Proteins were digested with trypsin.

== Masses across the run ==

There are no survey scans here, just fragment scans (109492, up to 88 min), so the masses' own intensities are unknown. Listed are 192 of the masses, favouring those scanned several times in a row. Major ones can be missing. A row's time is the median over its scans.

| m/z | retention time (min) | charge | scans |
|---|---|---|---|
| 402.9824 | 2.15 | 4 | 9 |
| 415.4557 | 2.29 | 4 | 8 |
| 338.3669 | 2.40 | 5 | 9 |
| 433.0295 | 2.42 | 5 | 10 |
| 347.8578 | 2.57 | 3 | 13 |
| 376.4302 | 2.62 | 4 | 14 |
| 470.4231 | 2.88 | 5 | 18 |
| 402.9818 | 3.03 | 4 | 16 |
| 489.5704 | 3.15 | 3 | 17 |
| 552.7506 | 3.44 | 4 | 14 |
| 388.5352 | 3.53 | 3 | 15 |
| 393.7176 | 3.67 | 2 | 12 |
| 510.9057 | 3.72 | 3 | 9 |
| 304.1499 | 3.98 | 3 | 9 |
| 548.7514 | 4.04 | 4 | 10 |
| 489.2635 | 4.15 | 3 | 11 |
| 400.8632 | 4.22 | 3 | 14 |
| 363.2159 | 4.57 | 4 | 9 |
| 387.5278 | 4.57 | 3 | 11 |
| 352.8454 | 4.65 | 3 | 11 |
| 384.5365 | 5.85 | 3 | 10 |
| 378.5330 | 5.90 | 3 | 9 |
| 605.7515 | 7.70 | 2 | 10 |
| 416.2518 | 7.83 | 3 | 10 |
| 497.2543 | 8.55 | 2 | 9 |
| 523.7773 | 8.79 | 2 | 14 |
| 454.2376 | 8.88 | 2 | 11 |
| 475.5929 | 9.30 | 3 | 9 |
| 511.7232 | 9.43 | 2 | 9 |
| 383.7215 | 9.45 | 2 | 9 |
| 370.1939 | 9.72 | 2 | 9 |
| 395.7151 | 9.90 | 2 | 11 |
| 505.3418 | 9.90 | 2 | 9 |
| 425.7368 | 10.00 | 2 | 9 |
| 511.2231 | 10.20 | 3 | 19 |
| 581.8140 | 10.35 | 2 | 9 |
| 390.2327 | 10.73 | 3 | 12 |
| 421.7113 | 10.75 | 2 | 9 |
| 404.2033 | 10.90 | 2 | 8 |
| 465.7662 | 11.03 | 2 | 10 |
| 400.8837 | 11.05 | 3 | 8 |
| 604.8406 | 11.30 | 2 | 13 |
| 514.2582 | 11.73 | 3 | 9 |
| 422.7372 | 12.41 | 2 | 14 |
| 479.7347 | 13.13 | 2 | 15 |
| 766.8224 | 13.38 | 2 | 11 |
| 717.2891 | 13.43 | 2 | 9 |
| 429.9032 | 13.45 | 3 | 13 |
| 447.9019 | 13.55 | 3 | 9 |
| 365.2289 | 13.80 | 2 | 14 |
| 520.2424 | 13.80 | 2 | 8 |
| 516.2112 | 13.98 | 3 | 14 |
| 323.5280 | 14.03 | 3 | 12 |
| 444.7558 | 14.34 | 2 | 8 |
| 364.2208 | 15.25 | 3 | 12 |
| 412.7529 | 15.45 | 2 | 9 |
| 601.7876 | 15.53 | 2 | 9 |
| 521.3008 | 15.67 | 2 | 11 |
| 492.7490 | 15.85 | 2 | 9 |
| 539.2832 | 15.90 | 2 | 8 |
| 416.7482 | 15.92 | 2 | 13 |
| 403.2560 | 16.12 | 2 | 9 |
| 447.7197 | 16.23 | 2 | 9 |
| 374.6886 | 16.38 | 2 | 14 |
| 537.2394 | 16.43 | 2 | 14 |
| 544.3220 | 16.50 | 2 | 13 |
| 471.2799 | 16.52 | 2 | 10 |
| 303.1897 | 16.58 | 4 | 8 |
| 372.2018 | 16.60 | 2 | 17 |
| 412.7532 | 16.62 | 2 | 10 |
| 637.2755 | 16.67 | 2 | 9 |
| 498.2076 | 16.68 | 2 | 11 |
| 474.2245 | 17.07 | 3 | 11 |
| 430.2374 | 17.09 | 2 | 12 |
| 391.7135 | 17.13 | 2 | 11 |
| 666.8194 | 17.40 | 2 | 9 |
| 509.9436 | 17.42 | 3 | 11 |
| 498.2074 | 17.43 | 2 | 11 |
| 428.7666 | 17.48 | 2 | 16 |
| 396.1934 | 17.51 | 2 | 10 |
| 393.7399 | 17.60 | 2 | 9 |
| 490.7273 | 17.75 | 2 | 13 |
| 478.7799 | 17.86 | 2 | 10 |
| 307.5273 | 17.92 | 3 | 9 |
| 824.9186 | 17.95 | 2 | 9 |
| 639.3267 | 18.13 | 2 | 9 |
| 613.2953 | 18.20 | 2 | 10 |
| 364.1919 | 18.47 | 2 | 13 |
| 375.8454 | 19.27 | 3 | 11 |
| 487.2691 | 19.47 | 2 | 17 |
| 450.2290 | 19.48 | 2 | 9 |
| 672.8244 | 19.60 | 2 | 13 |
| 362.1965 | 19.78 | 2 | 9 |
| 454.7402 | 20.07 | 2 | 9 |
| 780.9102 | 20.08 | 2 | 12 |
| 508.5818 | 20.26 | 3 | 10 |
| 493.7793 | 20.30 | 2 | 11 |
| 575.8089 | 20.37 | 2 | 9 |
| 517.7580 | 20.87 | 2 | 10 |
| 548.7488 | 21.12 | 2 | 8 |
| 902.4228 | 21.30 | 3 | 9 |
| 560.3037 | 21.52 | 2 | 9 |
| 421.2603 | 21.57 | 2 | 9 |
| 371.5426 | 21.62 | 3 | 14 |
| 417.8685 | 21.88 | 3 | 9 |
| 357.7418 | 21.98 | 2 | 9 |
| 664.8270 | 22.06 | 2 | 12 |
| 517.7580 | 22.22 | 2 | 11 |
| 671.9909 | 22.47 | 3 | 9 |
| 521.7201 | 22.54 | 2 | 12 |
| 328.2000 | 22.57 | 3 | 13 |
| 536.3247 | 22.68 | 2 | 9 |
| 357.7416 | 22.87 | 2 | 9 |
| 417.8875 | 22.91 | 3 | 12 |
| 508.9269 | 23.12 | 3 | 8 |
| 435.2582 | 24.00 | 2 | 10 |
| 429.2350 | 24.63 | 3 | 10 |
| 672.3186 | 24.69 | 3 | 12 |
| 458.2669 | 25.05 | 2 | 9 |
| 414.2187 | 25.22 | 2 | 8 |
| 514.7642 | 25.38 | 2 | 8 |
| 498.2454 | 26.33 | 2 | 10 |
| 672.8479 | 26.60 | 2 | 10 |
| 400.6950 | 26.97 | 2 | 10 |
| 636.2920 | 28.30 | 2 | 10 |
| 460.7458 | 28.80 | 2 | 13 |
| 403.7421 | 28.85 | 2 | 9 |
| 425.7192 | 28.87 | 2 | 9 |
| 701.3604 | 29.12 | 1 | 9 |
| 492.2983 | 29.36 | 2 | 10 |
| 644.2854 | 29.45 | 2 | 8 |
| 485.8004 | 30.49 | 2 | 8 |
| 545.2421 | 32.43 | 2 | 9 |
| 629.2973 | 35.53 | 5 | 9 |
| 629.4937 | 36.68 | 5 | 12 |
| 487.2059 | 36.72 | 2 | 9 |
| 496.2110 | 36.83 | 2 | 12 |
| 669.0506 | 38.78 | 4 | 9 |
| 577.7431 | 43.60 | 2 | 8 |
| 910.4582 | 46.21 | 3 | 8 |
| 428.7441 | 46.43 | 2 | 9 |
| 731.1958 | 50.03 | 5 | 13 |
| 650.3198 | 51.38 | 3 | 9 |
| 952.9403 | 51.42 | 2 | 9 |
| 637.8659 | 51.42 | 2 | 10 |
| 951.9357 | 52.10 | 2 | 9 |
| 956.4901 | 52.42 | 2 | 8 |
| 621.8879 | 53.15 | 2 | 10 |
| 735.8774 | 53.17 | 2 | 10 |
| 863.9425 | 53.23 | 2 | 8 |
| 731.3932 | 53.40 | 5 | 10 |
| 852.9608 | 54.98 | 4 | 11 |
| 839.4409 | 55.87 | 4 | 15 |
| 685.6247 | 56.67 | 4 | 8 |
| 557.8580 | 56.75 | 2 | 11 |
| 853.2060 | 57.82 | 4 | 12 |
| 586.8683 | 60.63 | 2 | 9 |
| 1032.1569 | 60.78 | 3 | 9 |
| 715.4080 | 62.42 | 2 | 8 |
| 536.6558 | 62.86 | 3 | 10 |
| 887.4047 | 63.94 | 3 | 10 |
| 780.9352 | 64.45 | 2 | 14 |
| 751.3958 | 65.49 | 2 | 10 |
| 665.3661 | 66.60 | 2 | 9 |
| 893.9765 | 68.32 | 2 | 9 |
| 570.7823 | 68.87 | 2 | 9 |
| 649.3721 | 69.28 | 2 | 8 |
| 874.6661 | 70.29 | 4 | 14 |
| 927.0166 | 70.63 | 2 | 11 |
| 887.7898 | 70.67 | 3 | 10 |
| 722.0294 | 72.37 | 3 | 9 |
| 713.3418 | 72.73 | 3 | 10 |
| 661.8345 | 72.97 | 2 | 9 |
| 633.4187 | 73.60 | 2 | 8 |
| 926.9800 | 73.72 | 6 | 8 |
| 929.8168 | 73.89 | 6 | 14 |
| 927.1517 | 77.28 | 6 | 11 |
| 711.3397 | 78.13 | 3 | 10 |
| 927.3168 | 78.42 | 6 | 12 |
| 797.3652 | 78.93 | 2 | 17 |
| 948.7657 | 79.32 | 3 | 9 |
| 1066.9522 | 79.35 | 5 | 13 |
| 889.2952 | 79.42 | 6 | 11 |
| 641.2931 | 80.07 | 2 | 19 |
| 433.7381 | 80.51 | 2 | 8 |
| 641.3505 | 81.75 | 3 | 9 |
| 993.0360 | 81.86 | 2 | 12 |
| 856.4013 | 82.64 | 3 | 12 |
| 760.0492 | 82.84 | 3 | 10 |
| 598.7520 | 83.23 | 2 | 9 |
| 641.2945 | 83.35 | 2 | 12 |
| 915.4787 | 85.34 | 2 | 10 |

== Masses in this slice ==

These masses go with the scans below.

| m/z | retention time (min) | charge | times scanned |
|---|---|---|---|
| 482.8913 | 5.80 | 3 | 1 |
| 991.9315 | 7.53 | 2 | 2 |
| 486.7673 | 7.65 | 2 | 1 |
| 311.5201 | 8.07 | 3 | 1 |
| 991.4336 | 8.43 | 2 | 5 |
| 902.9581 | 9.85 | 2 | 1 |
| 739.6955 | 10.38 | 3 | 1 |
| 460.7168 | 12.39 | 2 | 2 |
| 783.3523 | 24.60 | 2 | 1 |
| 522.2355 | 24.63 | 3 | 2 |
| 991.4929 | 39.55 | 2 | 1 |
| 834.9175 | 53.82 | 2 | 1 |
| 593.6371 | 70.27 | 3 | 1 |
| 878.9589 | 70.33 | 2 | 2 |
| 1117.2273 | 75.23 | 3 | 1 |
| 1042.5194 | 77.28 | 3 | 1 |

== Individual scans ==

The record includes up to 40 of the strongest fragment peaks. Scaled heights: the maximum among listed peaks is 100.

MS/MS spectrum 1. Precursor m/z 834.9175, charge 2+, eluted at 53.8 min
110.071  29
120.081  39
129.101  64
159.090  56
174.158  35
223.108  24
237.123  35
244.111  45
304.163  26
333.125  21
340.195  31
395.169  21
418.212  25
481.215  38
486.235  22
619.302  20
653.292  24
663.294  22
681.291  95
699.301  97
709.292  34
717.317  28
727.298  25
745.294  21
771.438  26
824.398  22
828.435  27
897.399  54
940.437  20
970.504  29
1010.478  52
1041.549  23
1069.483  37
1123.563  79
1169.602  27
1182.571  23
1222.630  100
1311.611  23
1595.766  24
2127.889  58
What it could be:
1. GAM[Oxidation]GIVLIYDVTDER picked at isotope +1	99%
Fragment matches: y2 = 304.163, b4 = 333.125, y5 = 619.302, y6-NH3 = 717.317, b8 = 771.438, y7 = 897.399, y8 = 1010.478, y9 = 1123.563, y10 = 1222.630

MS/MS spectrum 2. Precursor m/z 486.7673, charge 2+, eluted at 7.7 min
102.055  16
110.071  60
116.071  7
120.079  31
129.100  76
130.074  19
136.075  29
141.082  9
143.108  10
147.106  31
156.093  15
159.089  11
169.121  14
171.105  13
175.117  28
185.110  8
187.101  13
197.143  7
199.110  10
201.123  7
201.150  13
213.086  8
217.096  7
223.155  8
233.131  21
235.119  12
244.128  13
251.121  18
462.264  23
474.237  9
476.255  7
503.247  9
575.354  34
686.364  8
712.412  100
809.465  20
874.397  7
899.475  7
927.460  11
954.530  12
What it could be:
1. YPHLTSVR	99%
Fragment matches: immonium H = 110.071, immonium Y = 136.075, y1 = 175.117, a2 = 233.131, PH internal = 235.119, y4 = 462.264, y5 = 575.354, y6 = 712.412, y7 = 809.465

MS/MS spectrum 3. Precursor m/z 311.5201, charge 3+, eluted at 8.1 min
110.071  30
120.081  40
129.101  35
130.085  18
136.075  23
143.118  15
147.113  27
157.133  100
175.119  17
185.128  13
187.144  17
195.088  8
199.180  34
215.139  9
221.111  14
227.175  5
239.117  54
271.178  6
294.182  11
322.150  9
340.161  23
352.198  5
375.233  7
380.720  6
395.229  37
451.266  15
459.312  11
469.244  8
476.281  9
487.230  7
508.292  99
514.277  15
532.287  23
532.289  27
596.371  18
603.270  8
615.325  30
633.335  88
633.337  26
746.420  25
What it could be:
1. ALITHTFK picked at isotope +2	99%
Fragment matches: immonium H = 110.071, immonium F = 120.081, y1-H2O = 129.101, y1-NH3 = 130.085, y1 = 147.113, a2 = 157.133, b2 = 185.128, IT-CO internal = 187.144, LI-CO internal = 199.180, IT internal = 215.139, LI internal = 227.175, y2 = 294.182, THT-H2O internal = 322.150, THT internal = 340.161, ITH internal = 352.198, y3 = 395.229, THTF internal = 487.230, y4-H2O = 514.277, y4 = 532.287, y5-H2O = 615.325, y5 = 633.335, y6 = 746.420

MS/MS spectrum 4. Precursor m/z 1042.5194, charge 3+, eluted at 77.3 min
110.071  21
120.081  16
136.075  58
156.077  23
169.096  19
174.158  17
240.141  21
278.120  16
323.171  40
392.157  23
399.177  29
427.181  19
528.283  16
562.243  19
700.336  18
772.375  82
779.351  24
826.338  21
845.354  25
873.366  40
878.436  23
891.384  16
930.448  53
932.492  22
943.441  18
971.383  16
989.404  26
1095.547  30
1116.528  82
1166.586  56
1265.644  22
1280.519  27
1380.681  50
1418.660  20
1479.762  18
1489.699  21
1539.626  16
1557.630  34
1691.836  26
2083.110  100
What it could be:
1. GQVSADLHRELGGNPDVDVAYQYLSFFK	85%
Fragment matches: immonium H = 110.071, immonium F = 120.081, immonium Y = 136.075, PDVD internal = 427.181, y4 = 528.283, y7 = 932.492, y8 = 1095.547, y9 = 1166.586, y10 = 1265.644, y11 = 1380.681, y12 = 1479.762, y14 = 1691.836

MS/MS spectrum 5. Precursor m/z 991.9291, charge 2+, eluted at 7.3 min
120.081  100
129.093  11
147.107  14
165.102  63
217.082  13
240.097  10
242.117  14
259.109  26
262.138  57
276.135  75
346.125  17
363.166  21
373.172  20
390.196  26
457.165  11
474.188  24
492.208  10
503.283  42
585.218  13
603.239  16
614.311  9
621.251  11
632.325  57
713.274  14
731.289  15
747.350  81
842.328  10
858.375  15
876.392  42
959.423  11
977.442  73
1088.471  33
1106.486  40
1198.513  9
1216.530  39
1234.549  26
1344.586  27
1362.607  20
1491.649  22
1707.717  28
What it could be:
1. FQSEEQQQ[Deamidated]TEDELQDK	95%
Fragment matches: immonium F = 120.081, SE internal = 217.082, b2-NH3 = 259.109, y2 = 262.138, b2 = 276.135, SEE internal = 346.125, b3 = 363.166, y3-NH3 = 373.172, y3 = 390.196, b4 = 492.208, y4 = 503.283, b5-H2O = 603.239, y5-H2O = 614.311, b5 = 621.251, y5 = 632.325, y6 = 747.350, y7-H2O = 858.375, y7 = 876.392, y8-H2O = 959.423, y8 = 977.442, y9-H2O = 1088.471, y9 = 1106.486, y10-H2O = 1216.530, y10 = 1234.549, y11-H2O = 1344.586, y11 = 1362.607, y12 = 1491.649, y14 = 1707.717

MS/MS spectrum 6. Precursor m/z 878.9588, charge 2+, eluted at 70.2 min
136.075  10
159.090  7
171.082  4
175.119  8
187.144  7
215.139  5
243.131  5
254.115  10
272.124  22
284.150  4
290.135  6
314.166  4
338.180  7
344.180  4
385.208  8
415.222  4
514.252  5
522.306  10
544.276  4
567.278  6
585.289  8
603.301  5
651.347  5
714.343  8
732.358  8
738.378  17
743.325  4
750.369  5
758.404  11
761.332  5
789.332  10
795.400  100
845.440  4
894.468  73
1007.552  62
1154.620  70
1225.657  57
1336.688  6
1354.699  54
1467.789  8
What it could be:
1. TSTIEAFLVGSEALYR	99%
Fragment matches: immonium Y = 136.075, y1 = 175.119, TI-CO internal = 187.144, TI internal = 215.139, b3-H2O = 272.124, b3 = 290.135, y2 = 338.180, TIE internal = 344.180, b4-H2O = 385.208, TIEA internal = 415.222, b5-H2O = 514.252, y4 = 522.306, b6-H2O = 585.289, b6 = 603.301, y5 = 651.347, b7-H2O = 732.358, y6 = 738.378, b7 = 750.369, y7 = 795.400, b8-H2O = 845.440, y8 = 894.468, y9 = 1007.552, y10 = 1154.620, y11 = 1225.657, y12-H2O = 1336.688, y12 = 1354.699, y13 = 1467.789

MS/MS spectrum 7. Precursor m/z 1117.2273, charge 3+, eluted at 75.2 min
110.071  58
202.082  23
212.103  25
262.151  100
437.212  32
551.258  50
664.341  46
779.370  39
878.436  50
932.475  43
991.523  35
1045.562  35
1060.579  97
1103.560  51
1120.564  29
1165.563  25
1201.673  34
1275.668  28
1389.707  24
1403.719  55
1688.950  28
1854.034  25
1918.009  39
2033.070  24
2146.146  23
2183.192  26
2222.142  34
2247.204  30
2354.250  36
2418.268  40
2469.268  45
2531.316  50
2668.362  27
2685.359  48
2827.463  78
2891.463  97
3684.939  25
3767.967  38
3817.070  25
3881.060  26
What it could be:
1. QFTLKDFSTN[Ammonia-loss]PNSADVVLNSQPVLNYDALR	15%
2. QFTLKDFSTNPN[Ammonia-loss]SADVVLNSQPVLNYDALR	10%
3. Q[Ammonia-loss]FTLKDFSTNPNSADVVLNSQPVLNYDALR	10%
Fragment matches (top candidate): y9 = 1060.579, b10 = 1165.563, y11 = 1275.668, y12 = 1389.707

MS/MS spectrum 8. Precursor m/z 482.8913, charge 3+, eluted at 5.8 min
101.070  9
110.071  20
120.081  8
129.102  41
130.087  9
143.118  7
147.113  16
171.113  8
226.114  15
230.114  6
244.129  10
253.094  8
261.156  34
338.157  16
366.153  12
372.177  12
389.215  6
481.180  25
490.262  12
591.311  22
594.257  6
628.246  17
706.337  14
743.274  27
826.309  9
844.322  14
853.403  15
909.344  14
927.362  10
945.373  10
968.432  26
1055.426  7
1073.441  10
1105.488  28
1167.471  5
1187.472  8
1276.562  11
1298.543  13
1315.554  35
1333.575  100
What it could be:
1. LGGNHDFDTTQNK	99%
Fragment matches: immonium Q = 101.070, immonium H = 110.071, immonium F = 120.081, y1-H2O = 129.102, y1-NH3 = 130.087, a2 = 143.118, y1 = 147.113, b2 = 171.113, TQ internal = 230.114, y2-NH3 = 244.129, HD internal = 253.094, y2 = 261.156, GGNH internal = 366.153, y3 = 389.215, y4 = 490.262, y5 = 591.311, b6 = 594.257, y6 = 706.337, y7 = 853.403, y8 = 968.432, y9 = 1105.488, y11 = 1276.562, y12-H2O = 1315.554, y12 = 1333.575

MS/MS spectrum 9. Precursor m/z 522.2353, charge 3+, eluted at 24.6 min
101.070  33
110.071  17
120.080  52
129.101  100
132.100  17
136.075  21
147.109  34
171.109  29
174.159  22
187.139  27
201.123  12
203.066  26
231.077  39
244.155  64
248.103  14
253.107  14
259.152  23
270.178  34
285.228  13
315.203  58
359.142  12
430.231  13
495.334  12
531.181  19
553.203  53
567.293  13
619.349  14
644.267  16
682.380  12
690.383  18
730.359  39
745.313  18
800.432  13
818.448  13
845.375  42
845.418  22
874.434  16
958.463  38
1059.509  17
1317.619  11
What it could be:
1. DDQFTLDYHDPAK	99%
Fragment matches: immonium Q = 101.070, immonium H = 110.071, immonium F = 120.080, y1-H2O = 129.101, immonium Y = 136.075, y2-NH3 = 201.123, a2 = 203.066, y3 = 315.203, y4 = 430.231, DYHD internal = 531.181, y5 = 567.293, y6 = 730.359, y7 = 845.375, y8 = 958.463, y9 = 1059.509, y11-NH3 = 1317.619

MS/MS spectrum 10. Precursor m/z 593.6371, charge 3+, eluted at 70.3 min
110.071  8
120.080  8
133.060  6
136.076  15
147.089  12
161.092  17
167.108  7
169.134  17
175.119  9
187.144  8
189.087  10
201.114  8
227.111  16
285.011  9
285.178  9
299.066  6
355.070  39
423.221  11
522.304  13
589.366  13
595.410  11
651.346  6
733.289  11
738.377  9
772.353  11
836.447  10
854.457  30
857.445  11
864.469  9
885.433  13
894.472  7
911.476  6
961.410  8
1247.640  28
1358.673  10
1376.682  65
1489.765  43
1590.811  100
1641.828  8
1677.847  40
Relative to scan 6, the neutral mass is about 21.99 Da heavier. Recurring here: scan 6's y1, y4, y5, y6 and y8. Shifted by that mass: that scan's b7 to 772.353, y12 to 1376.682, y13 to 1489.765.
What it could be:
1. TSTIEAFLVGSEALYR with a sodium ion in place of a proton (+21.982 Da) (unlocalised)	90%
Fragment matches: immonium F = 120.080, immonium Y = 136.076, a2 = 161.092, y1 = 175.119, b2 = 189.087, y4 = 522.304, y5 = 651.346, y6 = 738.377, b7 = 772.353, b8 = 885.433, y8 = 894.472, y12-H2O = 1358.673, y12 = 1376.682, y13 = 1489.765, y14 = 1590.811, y15 = 1677.847

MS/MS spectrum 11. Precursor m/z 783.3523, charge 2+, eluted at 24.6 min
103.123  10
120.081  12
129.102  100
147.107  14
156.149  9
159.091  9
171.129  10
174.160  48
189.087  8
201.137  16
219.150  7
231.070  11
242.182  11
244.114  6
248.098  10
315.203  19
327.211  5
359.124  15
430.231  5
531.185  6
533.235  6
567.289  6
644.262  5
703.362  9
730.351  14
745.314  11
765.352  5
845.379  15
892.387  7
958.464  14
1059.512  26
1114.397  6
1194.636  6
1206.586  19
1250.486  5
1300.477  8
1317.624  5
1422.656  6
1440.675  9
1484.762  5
What it could be:
1. DDQFTLDYHDPAK picked at isotope +1	99%
Fragment matches: immonium F = 120.081, y1-H2O = 129.102, y3 = 315.203, b3 = 359.124, y4 = 430.231, DYHD internal = 531.185, y5 = 567.289, y6 = 730.351, y7 = 845.379, y8 = 958.464, y9 = 1059.512, y10 = 1206.586, b10 = 1250.486, y11-NH3 = 1317.624

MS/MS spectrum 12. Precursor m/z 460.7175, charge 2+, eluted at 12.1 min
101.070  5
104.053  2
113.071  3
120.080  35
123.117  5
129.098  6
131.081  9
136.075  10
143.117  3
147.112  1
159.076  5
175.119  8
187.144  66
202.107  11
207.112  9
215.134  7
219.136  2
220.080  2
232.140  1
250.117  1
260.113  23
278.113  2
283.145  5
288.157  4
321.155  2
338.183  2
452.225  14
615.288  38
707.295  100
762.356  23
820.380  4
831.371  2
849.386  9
What it could be:
1. ASFYNYR	99%
Fragment matches: immonium F = 120.080, a2 = 131.081, immonium Y = 136.075, b2 = 159.076, y1 = 175.119, y2-NH3 = 321.155, y2 = 338.183, y3 = 452.225, y4 = 615.288, y5 = 762.356, y6-H2O = 831.371, y6 = 849.386

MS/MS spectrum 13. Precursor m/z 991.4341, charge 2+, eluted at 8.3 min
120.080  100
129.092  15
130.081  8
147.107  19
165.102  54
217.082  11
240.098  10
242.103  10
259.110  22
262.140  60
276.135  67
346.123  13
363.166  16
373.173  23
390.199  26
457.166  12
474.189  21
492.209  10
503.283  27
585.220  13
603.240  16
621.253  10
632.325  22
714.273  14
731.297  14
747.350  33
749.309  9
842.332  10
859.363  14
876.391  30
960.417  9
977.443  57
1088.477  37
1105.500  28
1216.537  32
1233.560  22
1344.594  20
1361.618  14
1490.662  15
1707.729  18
Compared with scan 5, this peptide measures about 0.99 Da lighter. Shared peaks include that scan's b5, y2, y3, y4, y5, y6, y7 and y8. Moved by the same mass: scan 5's y9 to 1105.500, y10 to 1233.560, y11 to 1361.618, y12 to 1490.662.
What it could be:
1. FQSEEQQQTEDELQDK	99%
Fragment matches: immonium F = 120.080, SE internal = 217.082, b2-NH3 = 259.110, y2 = 262.140, b2 = 276.135, SEE internal = 346.123, b3 = 363.166, y3-NH3 = 373.173, y3 = 390.199, b4 = 492.209, y4 = 503.283, b5-H2O = 603.240, b5 = 621.253, y5 = 632.325, b6-H2O = 731.297, y6 = 747.350, b6 = 749.309, b7-H2O = 859.363, y7 = 876.391, y8-NH3 = 960.417, y8 = 977.443, y9 = 1105.500, y10-NH3 = 1216.537, y10 = 1233.560, y11-NH3 = 1344.594, y11 = 1361.618, y12 = 1490.662

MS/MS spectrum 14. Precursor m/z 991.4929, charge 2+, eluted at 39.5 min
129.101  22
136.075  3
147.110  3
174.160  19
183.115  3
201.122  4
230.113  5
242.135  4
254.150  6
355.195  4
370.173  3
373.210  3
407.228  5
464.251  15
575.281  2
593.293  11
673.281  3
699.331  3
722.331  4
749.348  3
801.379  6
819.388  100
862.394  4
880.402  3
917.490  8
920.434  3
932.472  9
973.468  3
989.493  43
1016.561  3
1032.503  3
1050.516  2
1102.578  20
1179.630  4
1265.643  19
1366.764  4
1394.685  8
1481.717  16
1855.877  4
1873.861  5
What it could be:
1. LSATQSEYLGIPEEGPYK	99%
Fragment matches: y1-H2O = 129.101, immonium Y = 136.075, y1 = 147.110, b2-H2O = 183.115, b2 = 201.122, TQ internal = 230.113, b3-H2O = 254.150, b4-H2O = 355.195, b4 = 373.210, y3 = 407.228, y4 = 464.251, y5-H2O = 575.281, y5 = 593.293, PEEGPY internal = 673.281, b7-H2O = 699.331, y6 = 722.331, y7-H2O = 801.379, y7 = 819.388, b8-H2O = 862.394, b8 = 880.402, y8 = 932.472, y9 = 989.493, b10-H2O = 1032.503, b10 = 1050.516, y10 = 1102.578, y11 = 1265.643, y12 = 1394.685, y13 = 1481.717

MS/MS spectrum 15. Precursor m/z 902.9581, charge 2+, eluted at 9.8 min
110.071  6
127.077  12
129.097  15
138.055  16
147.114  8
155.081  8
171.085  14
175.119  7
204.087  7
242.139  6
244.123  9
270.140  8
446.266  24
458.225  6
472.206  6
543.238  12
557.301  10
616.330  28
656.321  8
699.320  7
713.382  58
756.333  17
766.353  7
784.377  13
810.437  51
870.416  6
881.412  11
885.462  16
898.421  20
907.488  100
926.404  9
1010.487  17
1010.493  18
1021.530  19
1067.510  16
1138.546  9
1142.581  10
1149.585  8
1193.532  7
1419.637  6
What it could be:
1. APTASDLQNPPPPPSSTK	99%
Fragment matches: y1 = 147.114, b3 = 270.140, PTASD internal = 472.206, b6 = 543.238, y6 = 616.330, b7 = 656.321, y7 = 713.382, b8 = 784.377, y8 = 810.437, b9-NH3 = 881.412, b9 = 898.421, y9 = 907.488, y10 = 1021.530, y11 = 1149.585

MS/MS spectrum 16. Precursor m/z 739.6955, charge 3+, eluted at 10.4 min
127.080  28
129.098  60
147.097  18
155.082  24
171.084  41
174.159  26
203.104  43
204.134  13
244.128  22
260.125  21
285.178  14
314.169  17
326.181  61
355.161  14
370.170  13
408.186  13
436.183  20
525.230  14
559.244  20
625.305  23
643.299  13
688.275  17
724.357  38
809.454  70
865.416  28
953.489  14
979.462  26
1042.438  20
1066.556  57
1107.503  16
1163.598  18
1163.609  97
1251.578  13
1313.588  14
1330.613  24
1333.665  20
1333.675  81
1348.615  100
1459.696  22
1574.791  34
What it could be:
1. GETGAVGAP[Oxidation]GAP[Oxidation]GPP[Oxidation]GSP[Oxidation]GPAGPIGK	35%
Fragment matches: y2 = 204.134, a3 = 260.125, P[Oxidation]GAP[Oxidation] internal = 355.161, P[Oxidation]GPP[Oxidation]GS internal = 525.230, b8 = 643.299, y9 = 809.454, b12-H2O = 979.462, y12 = 1066.556, y13 = 1163.609, y15 = 1333.675, y18 = 1574.791

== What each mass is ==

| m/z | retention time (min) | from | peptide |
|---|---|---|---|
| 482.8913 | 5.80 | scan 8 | LGGNHDFDTTQNK |
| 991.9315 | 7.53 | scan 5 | FQSEEQQQ[Deamidated]TEDELQDK |
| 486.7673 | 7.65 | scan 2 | YPHLTSVR |
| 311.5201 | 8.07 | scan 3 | ALITHTFK picked at isotope +2 |
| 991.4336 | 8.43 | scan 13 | FQSEEQQQTEDELQDK |
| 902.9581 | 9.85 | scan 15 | APTASDLQNPPPPPSSTK |
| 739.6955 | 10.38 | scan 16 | GETGAVGAP[Oxidation]GAP[Oxidation]GPP[Oxidation]GSP[Oxidation]GPAGPIGK (only a guess) |
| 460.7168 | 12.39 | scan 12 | ASFYNYR |
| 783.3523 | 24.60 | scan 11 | DDQFTLDYHDPAK picked at isotope +1 |
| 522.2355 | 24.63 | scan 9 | DDQFTLDYHDPAK |
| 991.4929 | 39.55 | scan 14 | LSATQSEYLGIPEEGPYK |
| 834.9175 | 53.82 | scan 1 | GAM[Oxidation]GIVLIYDVTDER picked at isotope +1 |
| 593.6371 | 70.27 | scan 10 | TSTIEAFLVGSEALYR with a sodium ion in place of a proton (+21.982 Da) (unlocalised) |
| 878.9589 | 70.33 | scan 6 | TSTIEAFLVGSEALYR |
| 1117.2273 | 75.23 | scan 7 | QFTLKDFSTN[Ammonia-loss]PNSADVVLNSQPVLNYDALR (only a guess) |
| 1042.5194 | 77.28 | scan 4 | GQVSADLHRELGGNPDVDVAYQYLSFFK |